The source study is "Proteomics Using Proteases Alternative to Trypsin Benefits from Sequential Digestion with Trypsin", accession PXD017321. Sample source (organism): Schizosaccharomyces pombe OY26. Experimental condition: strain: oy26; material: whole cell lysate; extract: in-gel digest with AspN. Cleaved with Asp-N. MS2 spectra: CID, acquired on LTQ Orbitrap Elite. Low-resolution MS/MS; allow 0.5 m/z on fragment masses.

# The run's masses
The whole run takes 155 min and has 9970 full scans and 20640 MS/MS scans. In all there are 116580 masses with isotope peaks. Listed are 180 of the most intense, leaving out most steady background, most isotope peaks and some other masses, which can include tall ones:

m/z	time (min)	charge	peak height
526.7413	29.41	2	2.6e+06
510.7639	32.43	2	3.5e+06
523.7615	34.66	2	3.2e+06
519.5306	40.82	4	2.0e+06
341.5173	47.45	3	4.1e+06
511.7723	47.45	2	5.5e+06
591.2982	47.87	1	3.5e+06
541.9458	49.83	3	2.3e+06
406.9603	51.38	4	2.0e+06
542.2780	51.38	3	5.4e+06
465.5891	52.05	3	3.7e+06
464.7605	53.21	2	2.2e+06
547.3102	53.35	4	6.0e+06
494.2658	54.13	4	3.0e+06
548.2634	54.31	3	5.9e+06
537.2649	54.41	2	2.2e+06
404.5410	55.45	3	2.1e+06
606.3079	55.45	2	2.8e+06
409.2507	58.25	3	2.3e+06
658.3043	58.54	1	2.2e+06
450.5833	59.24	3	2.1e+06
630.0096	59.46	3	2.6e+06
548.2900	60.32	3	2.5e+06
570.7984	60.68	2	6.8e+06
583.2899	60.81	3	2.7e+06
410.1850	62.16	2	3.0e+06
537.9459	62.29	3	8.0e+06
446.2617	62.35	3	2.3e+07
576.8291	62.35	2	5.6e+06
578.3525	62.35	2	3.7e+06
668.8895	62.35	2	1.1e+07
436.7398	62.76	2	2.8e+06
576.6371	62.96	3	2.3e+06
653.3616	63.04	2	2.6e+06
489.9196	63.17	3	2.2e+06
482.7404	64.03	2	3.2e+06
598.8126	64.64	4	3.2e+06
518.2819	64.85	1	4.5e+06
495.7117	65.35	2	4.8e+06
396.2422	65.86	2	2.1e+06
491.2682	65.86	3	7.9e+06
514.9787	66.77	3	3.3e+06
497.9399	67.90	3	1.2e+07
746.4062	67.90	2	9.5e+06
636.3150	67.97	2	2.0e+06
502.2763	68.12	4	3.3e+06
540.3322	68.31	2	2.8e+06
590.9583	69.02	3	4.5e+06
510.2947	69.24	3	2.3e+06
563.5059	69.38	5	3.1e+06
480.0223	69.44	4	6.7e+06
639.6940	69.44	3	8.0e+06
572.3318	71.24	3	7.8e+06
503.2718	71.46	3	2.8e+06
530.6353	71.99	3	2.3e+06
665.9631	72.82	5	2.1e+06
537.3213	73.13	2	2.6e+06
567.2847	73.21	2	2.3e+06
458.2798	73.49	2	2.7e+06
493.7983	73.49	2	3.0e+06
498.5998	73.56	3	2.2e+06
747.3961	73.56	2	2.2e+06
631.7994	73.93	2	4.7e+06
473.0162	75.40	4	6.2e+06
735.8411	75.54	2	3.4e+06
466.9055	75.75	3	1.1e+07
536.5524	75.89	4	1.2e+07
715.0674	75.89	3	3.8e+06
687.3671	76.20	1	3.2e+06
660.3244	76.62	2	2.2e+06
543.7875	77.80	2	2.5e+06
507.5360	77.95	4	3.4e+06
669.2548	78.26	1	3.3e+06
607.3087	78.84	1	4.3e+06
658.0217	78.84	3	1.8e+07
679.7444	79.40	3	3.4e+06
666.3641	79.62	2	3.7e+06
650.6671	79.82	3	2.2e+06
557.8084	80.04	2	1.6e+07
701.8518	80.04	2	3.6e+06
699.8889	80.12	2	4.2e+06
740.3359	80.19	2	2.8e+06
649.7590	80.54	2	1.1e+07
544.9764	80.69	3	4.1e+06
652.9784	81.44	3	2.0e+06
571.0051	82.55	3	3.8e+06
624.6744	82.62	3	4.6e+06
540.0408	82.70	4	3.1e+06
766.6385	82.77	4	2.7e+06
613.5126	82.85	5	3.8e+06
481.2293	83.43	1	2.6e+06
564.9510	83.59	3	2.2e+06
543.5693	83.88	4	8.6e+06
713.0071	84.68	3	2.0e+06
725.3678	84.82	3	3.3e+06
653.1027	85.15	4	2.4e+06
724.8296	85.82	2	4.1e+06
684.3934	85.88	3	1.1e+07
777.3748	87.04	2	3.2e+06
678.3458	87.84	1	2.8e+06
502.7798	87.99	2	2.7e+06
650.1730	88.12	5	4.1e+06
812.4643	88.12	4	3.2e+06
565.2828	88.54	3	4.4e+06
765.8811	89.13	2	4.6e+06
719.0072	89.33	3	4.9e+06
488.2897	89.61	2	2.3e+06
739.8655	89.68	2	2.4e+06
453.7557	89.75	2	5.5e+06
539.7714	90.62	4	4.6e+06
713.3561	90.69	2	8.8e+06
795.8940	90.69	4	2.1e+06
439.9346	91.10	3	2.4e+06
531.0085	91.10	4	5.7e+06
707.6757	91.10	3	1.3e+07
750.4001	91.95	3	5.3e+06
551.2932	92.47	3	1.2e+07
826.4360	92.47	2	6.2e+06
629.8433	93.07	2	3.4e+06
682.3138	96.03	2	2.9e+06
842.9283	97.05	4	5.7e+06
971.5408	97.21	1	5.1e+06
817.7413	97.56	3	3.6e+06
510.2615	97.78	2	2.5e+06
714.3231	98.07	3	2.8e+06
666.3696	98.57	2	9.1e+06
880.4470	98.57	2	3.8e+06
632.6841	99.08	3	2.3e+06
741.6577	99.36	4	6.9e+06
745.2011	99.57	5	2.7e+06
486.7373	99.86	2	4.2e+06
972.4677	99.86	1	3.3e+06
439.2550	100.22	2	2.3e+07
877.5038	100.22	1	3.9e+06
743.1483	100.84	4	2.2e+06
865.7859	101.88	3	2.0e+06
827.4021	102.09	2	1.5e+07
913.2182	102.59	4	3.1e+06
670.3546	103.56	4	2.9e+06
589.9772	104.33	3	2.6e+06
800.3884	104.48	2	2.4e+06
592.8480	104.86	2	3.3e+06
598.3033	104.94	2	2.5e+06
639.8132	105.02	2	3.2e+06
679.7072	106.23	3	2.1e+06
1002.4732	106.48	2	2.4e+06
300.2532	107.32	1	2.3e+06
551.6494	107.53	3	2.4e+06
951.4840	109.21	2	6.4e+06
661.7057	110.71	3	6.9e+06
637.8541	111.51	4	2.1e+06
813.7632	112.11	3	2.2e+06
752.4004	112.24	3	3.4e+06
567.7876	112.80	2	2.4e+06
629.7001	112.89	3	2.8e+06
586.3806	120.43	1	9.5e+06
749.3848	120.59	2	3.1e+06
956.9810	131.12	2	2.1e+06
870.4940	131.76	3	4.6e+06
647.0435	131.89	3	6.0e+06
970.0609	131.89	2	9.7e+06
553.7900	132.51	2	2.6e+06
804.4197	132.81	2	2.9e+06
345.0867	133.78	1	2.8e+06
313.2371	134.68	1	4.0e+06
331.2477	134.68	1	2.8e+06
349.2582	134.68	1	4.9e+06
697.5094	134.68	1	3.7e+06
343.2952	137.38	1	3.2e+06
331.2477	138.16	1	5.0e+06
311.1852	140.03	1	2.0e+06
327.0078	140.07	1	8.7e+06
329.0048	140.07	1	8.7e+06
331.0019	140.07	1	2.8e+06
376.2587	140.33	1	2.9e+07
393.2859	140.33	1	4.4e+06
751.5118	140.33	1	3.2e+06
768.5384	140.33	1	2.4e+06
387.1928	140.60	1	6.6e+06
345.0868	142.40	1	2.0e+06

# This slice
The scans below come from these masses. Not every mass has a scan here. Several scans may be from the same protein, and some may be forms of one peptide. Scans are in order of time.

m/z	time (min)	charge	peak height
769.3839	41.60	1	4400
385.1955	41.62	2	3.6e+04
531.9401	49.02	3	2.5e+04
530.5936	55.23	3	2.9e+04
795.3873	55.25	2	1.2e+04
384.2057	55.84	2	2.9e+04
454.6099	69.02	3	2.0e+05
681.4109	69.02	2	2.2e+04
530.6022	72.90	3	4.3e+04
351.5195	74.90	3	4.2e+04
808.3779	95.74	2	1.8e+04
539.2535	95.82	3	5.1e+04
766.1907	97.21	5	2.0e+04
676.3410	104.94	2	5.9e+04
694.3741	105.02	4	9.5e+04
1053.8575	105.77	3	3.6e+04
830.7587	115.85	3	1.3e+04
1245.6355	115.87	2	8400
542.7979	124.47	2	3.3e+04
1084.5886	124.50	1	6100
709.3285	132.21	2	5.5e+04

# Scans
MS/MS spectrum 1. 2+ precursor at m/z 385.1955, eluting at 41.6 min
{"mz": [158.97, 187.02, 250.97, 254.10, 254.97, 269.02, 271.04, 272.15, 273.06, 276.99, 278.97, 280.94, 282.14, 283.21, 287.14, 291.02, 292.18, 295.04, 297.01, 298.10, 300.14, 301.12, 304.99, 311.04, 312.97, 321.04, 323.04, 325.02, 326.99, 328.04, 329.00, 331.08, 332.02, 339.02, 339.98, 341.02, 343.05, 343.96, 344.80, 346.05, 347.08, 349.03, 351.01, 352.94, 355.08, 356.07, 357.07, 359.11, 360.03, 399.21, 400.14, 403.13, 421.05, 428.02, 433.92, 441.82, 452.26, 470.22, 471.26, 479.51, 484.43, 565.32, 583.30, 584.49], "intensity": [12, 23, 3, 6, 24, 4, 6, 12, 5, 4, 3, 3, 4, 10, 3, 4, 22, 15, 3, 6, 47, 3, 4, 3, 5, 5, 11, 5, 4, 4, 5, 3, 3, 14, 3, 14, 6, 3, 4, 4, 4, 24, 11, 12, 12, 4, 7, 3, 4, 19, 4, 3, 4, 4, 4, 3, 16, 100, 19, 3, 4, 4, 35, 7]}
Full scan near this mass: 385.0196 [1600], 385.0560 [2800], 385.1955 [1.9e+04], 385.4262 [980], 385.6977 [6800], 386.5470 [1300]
Peak assignments:
m/z 158.97: a2
m/z 187.02: b2
m/z 272.15: a3
m/z 282.14: b3-18
m/z 292.18: y6^2+
m/z 298.10: y3
m/z 300.14: b3
m/z 399.21: y4
m/z 400.14: y4 13C
m/z 470.22: y5
m/z 471.26: y5 13C
m/z 565.32: y6-18
m/z 583.30: y6
m/z 584.49: y6 13C
Suggested sequence: DAIATAHA (high)

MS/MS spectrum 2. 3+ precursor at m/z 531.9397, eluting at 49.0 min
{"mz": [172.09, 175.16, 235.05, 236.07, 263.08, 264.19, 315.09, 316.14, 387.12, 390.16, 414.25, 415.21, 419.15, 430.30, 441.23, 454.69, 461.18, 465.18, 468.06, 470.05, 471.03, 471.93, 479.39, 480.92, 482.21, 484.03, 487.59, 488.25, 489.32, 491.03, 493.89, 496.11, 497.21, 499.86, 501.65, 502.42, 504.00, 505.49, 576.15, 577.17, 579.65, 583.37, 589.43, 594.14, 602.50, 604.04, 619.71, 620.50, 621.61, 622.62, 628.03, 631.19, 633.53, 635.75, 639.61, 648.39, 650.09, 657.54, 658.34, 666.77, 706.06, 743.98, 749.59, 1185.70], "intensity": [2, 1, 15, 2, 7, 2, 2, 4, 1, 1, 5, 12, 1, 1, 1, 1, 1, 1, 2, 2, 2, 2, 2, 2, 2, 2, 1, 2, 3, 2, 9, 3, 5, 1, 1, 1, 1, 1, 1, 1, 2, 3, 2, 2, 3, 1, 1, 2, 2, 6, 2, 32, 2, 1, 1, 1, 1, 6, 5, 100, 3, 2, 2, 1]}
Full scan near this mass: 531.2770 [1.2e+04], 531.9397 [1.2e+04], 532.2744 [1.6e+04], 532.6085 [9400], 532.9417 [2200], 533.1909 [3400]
Peak assignments:
m/z 235.05: a2
m/z 263.08: b2
m/z 316.14: b3-18
m/z 414.25: b8-18^2+
m/z 489.32: y4
m/z 493.89: y13^3+
m/z 620.50: y5
m/z 631.19: y11^2+
m/z 657.54: y12-18^2+
m/z 666.77: y12^2+
Suggested sequence: DFAGRSPNEMTIKK (high)

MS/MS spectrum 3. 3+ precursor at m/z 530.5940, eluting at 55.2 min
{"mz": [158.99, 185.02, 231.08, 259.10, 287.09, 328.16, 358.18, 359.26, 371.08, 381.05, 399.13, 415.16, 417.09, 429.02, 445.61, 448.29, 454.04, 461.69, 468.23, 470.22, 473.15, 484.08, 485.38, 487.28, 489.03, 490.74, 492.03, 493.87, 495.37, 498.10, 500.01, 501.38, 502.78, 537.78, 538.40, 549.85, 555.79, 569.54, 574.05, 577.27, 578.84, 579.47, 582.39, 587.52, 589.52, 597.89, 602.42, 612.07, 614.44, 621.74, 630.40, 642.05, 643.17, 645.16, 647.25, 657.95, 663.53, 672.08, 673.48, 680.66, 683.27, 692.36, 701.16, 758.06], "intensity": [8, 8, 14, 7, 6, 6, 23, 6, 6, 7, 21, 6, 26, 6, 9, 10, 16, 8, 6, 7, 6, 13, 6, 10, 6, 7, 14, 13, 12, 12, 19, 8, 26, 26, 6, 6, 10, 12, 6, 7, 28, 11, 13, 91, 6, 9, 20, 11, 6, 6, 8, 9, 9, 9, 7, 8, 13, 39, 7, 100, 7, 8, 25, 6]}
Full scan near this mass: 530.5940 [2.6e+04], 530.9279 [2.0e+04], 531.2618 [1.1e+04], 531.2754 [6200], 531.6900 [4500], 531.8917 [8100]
Peak assignments:
m/z 158.99: W immonium
m/z 231.08: b2
m/z 399.13: b3-18
m/z 417.09: b3
m/z 445.61: y8^2+
m/z 492.03: y5
m/z 498.10: b4-18
m/z 537.78: y10^2+
m/z 549.85: b9^2+
m/z 587.52: y11^2+
m/z 680.66: y12^2+
m/z 701.16: b12^2+
m/z 758.06: b13^2+
Suggested sequence: DDWVAIRNKSSQNG (high)

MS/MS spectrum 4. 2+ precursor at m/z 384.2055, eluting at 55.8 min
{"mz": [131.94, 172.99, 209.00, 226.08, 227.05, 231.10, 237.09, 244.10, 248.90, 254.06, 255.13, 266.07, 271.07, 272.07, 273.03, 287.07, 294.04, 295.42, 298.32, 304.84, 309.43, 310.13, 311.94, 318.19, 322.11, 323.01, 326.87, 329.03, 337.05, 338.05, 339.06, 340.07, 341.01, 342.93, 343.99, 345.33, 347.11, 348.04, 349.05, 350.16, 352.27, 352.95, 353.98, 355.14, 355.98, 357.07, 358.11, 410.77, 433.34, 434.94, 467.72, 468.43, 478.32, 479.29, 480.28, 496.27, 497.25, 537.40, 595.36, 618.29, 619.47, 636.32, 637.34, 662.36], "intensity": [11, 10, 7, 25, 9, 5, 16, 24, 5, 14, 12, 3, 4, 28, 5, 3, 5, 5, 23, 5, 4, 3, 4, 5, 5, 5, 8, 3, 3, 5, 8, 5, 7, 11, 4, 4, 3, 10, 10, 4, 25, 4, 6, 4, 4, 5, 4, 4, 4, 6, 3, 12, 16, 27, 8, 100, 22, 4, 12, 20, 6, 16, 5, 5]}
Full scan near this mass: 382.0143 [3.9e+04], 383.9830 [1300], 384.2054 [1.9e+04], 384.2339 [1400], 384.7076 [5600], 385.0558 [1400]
Peak assignments:
m/z 131.94: y1
m/z 172.99: b2
m/z 231.10: y2
m/z 244.10: a3
m/z 254.06: b3-18
m/z 272.07: b3
m/z 298.32: y5^2+
m/z 326.87: y6^2+
m/z 496.27: y4
m/z 497.25: y4 13C
m/z 595.36: y5
m/z 618.29: b6-18
m/z 619.47: b6-18 13C
m/z 636.32: b6
m/z 637.34: b6 13C
Suggested sequence: DGVQHVL (high)

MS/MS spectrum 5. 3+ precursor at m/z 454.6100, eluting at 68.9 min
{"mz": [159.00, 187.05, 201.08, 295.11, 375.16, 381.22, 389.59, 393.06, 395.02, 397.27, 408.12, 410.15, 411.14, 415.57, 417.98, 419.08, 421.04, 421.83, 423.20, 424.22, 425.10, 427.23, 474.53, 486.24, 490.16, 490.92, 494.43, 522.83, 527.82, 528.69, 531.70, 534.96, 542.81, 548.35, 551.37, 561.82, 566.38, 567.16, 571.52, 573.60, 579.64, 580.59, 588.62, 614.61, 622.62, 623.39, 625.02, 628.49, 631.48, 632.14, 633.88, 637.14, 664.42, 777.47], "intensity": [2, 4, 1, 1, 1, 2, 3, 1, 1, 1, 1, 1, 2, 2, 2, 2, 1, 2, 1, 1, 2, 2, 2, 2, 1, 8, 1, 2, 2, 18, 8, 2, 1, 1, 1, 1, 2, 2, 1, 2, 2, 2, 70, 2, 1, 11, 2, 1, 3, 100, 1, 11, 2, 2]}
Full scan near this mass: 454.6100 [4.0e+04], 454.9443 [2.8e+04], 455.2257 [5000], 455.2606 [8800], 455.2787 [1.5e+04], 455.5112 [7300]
Peak assignments:
m/z 159.00: a2
m/z 187.05: b2
m/z 389.59: y6^2+
m/z 531.70: y9^2+
m/z 588.62: y10^2+
m/z 632.14: y11^2+
m/z 777.47: y6
Suggested sequence: VSNNAVIIKKYL (high)

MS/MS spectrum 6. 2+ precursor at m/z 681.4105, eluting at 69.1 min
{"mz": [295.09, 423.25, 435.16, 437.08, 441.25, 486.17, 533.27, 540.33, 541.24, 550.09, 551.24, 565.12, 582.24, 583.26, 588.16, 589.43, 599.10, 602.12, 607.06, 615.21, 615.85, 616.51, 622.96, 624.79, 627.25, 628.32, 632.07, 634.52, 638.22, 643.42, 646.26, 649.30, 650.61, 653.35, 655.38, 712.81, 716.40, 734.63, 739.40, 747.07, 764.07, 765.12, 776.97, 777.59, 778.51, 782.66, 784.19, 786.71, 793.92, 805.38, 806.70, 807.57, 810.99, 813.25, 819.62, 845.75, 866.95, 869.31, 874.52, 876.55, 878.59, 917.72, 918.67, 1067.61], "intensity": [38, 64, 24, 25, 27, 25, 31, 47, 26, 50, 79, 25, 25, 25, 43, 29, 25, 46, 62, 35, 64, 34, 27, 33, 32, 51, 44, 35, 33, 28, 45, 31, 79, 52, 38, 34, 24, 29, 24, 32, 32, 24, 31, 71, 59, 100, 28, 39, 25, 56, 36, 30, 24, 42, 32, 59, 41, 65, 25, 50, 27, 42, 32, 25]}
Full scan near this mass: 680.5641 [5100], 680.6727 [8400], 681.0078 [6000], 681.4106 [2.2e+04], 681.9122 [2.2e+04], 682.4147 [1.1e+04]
Peak assignments:
m/z 295.09: y2
m/z 423.25: y3
m/z 486.17: b5
m/z 533.27: y4-18
m/z 551.24: y4
m/z 622.96: y11-18^2+
m/z 632.07: y11^2+
m/z 777.59: y6
m/z 876.55: y7
m/z 1067.61: b10
Suggested sequence: VSNNAVIIKKYL (high)

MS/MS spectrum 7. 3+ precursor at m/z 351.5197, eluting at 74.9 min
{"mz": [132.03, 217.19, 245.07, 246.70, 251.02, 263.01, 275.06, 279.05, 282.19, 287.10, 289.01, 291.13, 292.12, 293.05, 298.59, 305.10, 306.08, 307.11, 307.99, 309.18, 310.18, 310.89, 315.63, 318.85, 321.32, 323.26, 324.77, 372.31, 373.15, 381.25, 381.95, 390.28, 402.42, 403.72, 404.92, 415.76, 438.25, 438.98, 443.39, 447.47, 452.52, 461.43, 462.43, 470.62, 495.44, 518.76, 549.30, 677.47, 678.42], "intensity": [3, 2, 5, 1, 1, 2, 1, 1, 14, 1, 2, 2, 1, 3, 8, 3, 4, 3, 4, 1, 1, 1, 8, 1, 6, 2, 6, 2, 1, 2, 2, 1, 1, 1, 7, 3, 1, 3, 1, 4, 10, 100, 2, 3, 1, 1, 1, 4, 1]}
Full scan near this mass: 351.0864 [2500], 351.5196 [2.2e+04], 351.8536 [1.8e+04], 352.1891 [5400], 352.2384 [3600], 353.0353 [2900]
Peak assignments:
m/z 132.03: y1
m/z 245.07: b2
m/z 315.63: b5-18^2+
m/z 324.77: b5^2+
m/z 452.52: b7-18^2+ or b7-17^2+
m/z 461.43: b7^2+
Suggested sequence: DEKFKIC(cam)L (high)

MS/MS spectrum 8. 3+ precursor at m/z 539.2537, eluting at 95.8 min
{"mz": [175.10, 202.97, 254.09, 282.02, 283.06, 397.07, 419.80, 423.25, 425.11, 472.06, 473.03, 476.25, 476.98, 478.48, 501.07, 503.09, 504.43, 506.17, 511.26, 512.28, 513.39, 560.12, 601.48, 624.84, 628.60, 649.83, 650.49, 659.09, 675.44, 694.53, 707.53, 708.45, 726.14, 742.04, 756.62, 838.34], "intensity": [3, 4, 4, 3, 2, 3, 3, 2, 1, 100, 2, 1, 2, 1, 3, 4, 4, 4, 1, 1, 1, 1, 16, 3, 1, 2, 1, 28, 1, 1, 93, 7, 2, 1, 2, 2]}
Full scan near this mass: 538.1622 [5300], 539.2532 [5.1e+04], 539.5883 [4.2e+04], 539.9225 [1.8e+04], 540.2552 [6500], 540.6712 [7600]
Peak assignments:
m/z 175.10: a2
m/z 202.97: b2
m/z 282.02: b3-18
m/z 397.07: b4-18
m/z 419.80: y6^2+
m/z 472.06: y11^3+
m/z 501.07: y12^3+
m/z 601.48: y9^2+
m/z 649.83: y10-18^2+
m/z 659.09: y10^2+
m/z 707.53: y11^2+
Suggested sequence: DSPDYSIYMKHLF (high)

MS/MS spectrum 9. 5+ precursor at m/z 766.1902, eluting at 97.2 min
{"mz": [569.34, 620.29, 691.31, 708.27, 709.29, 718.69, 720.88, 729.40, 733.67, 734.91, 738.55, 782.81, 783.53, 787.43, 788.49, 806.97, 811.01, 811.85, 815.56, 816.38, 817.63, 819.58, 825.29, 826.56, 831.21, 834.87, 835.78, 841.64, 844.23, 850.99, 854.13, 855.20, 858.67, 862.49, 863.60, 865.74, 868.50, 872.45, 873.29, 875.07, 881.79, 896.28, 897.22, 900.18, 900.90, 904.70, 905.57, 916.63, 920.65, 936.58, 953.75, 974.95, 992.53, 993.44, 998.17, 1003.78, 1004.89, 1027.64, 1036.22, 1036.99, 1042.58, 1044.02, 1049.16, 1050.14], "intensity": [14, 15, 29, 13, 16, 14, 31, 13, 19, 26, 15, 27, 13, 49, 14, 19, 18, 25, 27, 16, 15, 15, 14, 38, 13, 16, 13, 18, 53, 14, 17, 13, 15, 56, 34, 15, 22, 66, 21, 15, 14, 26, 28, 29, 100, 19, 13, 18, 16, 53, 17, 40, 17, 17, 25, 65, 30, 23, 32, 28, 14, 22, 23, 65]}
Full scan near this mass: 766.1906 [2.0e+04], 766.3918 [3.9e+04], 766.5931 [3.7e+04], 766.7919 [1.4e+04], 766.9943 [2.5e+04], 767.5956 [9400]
Peak assignments:
m/z 569.34: b5
m/z 819.58: b7
m/z 826.56: y22^3+
m/z 862.49: y16^2+
m/z 992.53: y18^2+
m/z 1003.78: y27^3+
m/z 1036.22: y19^2+
Suggested sequence: DILNLIHSSNNEFMKSIFPVAEESNSRRRPPTAG (medium)

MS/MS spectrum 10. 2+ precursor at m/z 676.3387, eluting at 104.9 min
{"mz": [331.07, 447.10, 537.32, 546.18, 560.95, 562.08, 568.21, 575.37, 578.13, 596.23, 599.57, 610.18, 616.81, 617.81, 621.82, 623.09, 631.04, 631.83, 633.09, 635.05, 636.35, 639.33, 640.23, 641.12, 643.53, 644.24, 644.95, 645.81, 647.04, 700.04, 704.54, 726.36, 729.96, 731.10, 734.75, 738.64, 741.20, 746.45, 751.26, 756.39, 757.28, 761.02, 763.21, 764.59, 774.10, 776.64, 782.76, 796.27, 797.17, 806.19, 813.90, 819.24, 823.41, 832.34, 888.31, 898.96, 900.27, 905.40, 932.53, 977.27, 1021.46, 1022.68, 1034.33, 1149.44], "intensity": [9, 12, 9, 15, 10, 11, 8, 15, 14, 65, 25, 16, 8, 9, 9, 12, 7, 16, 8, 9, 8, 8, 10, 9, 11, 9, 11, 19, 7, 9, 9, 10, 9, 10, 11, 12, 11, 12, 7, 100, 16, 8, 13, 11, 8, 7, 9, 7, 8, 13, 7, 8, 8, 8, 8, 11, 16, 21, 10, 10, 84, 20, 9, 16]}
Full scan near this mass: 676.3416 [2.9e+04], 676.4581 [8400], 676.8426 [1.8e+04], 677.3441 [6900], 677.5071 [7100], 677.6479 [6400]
Peak assignments:
m/z 331.07: b3
m/z 447.10: y4
m/z 546.18: y5
m/z 568.21: a6
m/z 578.13: b6-18
m/z 596.23: b6
m/z 756.39: y7
m/z 757.28: y7 13C
m/z 888.31: b9-17
m/z 905.40: b9
m/z 1021.46: y10
m/z 1149.44: b11 or y11
Suggested sequence: DSQPPAPLVEDLA (high)

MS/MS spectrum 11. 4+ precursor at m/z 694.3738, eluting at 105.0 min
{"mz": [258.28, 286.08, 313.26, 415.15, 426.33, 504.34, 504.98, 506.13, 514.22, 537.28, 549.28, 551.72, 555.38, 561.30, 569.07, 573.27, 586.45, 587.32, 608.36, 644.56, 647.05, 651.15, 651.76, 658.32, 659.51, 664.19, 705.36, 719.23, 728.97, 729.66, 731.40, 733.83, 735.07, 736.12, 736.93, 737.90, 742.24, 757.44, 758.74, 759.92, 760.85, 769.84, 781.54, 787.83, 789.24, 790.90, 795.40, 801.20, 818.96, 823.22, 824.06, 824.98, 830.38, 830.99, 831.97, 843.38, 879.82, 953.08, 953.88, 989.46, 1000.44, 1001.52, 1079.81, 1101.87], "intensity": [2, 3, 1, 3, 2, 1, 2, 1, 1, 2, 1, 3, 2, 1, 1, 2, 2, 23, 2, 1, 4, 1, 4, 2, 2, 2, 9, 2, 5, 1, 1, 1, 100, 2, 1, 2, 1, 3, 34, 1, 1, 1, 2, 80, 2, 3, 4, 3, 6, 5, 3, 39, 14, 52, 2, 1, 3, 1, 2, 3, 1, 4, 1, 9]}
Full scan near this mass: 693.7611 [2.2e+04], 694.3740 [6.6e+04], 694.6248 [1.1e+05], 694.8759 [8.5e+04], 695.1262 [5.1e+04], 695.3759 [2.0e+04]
Peak assignments:
m/z 286.08: b3
m/z 415.15: b4
m/z 555.38: b6-18
m/z 573.27: b6
m/z 705.36: b21-18^3+ or b21-17^3+
m/z 735.07: y21^3+
m/z 758.74: y22^3+
m/z 787.83: y23^3+
m/z 823.22: y16^2+
m/z 830.38: y24^3+
m/z 879.82: y17^2+
m/z 989.46: a10
m/z 1101.87: y21^2+
Suggested sequence: DGLESAPEAFIGMLQGKNSGKTIVKIA (fairly high)

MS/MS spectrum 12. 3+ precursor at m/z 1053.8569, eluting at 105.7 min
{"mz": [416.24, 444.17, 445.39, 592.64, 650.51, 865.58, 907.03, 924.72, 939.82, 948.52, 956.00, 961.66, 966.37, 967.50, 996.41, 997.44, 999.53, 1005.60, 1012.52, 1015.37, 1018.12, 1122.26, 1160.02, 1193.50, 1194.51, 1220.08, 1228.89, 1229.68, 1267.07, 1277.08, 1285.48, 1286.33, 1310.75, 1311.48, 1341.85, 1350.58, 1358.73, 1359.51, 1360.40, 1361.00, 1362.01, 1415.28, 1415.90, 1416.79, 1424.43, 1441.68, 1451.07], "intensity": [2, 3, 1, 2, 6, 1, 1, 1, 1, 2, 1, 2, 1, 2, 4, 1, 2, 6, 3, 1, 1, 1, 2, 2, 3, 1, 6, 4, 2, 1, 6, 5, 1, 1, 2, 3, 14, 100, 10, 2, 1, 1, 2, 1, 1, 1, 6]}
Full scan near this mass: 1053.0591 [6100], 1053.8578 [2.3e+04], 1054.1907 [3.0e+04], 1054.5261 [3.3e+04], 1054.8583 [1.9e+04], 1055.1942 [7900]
Peak assignments:
m/z 416.24: a4
m/z 444.17: b4
m/z 1358.73: y24^2+
Suggested sequence: DTNIPSSEYQMGTSKVFIKNPETLFALE (low)

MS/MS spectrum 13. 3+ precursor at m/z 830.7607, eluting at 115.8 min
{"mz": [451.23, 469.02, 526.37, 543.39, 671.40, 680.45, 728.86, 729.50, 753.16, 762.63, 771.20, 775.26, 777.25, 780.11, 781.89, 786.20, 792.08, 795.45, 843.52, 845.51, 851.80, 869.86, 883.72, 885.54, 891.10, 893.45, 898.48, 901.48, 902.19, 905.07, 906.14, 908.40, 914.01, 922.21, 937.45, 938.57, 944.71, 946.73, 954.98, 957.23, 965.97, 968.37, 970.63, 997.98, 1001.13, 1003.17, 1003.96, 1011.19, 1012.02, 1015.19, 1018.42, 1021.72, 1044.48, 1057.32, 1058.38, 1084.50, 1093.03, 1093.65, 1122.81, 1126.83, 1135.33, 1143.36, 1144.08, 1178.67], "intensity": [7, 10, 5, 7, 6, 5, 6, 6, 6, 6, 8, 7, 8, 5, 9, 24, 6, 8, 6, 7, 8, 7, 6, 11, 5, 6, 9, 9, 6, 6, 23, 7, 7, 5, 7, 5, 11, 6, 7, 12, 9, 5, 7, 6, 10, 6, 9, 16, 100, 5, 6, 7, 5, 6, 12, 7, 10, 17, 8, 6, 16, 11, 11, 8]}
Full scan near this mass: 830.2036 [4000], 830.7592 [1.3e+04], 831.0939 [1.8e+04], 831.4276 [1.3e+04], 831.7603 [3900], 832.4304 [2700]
Peak assignments:
m/z 469.02: y4
m/z 885.54: b8
m/z 901.48: y16-18^2+
m/z 937.45: y8
m/z 938.57: y8 13C
m/z 954.98: b17^2+
m/z 1001.13: y18-18^2+
m/z 1012.02: b18^2+
m/z 1093.03: b19^2+
m/z 1143.36: b10
Suggested sequence: DLENAQVDEETPVLLKNIYTSV (fairly high)

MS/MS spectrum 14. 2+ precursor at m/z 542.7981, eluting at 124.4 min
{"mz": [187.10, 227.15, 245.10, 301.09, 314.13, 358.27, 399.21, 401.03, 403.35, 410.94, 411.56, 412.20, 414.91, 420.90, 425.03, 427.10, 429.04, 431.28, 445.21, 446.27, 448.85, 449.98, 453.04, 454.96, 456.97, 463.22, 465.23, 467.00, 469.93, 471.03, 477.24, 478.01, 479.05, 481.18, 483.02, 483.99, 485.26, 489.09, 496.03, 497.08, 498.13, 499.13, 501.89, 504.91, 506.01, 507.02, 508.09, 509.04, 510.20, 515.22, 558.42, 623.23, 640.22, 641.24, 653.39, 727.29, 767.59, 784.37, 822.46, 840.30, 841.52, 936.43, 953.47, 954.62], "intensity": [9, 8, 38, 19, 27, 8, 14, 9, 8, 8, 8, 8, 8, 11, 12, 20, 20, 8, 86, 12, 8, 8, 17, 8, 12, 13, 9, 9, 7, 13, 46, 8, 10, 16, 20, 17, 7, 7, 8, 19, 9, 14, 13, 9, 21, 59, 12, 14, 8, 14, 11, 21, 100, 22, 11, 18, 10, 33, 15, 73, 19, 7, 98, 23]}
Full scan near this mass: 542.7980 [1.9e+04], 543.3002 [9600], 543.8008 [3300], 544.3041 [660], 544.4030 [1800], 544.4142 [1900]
Peak assignments:
m/z 187.10: b2
m/z 227.15: y2-18
m/z 245.10: y2
m/z 301.09: b3
m/z 358.27: y3
m/z 445.21: y4
m/z 446.27: y4 13C
m/z 499.13: a5
m/z 509.04: b5-18
m/z 558.42: y5
m/z 623.23: b6-17
m/z 640.22: b6
m/z 641.24: b6 13C
m/z 727.29: b7
m/z 784.37: y7
m/z 840.30: b8
m/z 936.43: b9-17
m/z 953.47: b9
m/z 954.62: b9 13C
Suggested sequence: DANPELSLLL (high)

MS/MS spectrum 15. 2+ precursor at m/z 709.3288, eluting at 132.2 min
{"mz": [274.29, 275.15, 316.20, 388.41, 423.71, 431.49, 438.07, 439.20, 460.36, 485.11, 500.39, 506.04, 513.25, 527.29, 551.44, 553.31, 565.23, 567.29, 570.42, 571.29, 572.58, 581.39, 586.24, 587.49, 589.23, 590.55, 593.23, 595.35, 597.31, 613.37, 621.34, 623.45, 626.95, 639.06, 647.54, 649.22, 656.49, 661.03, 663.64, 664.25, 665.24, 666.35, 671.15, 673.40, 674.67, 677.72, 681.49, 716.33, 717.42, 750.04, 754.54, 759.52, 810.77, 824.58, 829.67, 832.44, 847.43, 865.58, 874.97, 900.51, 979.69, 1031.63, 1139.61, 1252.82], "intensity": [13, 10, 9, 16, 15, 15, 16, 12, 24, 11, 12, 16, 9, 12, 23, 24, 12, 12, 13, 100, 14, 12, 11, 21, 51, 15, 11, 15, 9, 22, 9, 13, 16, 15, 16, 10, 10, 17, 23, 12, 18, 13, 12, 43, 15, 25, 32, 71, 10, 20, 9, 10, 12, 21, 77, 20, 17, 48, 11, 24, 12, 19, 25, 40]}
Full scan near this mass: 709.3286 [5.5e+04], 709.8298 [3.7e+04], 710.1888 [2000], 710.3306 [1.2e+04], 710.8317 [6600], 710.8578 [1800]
Peak assignments:
m/z 500.39: b5-18
m/z 553.31: y4
m/z 571.29: b6-18
m/z 589.23: b6
m/z 716.33: y5
m/z 717.42: y5 13C
m/z 829.67: y6
m/z 847.43: b8-18
m/z 865.58: b8
m/z 900.51: y7
m/z 979.69: b9
m/z 1031.63: y8
m/z 1139.61: b10
m/z 1252.82: b11
Suggested sequence: DALSMAIYNC(cam)LF (high)

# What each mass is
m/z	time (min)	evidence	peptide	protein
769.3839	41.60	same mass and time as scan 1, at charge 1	DAIATAHA	myo1
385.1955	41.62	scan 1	DAIATAHA	myo1
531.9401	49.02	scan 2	DFAGRSPNEMTIKK	myo1
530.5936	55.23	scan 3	DDWVAIRNKSSQNG	myo1
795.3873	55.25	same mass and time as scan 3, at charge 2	DDWVAIRNKSSQNG	myo1
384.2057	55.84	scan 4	DGVQHVL	skb1
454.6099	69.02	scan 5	VSNNAVIIKKYL	SPAPB24D3.08c
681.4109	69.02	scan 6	VSNNAVIIKKYL	SPAPB24D3.08c
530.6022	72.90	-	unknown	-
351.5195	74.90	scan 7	DEKFKIC(cam)L	SPAPB24D3.08c
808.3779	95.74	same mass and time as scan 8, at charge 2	DSPDYSIYMKHLF	skb1
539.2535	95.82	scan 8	DSPDYSIYMKHLF	skb1
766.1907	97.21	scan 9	DILNLIHSSNNEFMKSIFPVAEESNSRRRPPTAG (uncertain)	myo1, if the peptide is right
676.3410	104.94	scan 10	DSQPPAPLVEDLA	skb1
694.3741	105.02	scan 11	DGLESAPEAFIGMLQGKNSGKTIVKIA	SPAPB24D3.08c
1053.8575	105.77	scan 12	DTNIPSSEYQMGTSKVFIKNPETLFALE (uncertain)	myo1, if the peptide is right
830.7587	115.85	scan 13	DLENAQVDEETPVLLKNIYTSV	SPAPB24D3.08c
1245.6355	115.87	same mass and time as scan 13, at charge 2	DLENAQVDEETPVLLKNIYTSV	SPAPB24D3.08c
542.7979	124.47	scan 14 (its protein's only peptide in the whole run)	DANPELSLLL	tpr1 (rests on one peptide)
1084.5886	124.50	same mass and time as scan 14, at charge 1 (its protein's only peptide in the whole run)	DANPELSLLL	tpr1 (rests on one peptide)
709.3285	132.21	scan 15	DALSMAIYNC(cam)LF	myo1

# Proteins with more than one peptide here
- Scans 1, 2, 3 and 15: 4 peptides of Myosin-1 (myo1, Q9Y7Z8). These scans cover residues 377-388, 490-497, 881-894 and 1116-1129 of its 1217 residues. Scans 9 and 12 may belong here too.
- Scans 4, 8 and 10: 3 peptides of Protein arginine N-methyltransferase skb1 (skb1, P78963). These scans cover residues 248-273 and 418-424 of its 625 residues.
- Scans 5, 6, 7, 11 and 13: 4 peptides of Zinc-type alcohol dehydrogenase-like protein PB24D3.08c (SPAPB24D3.08c, Q9C0Y6). These scans cover residues 2-13, 34-55, 195-202 and 321-347 of its 349 residues.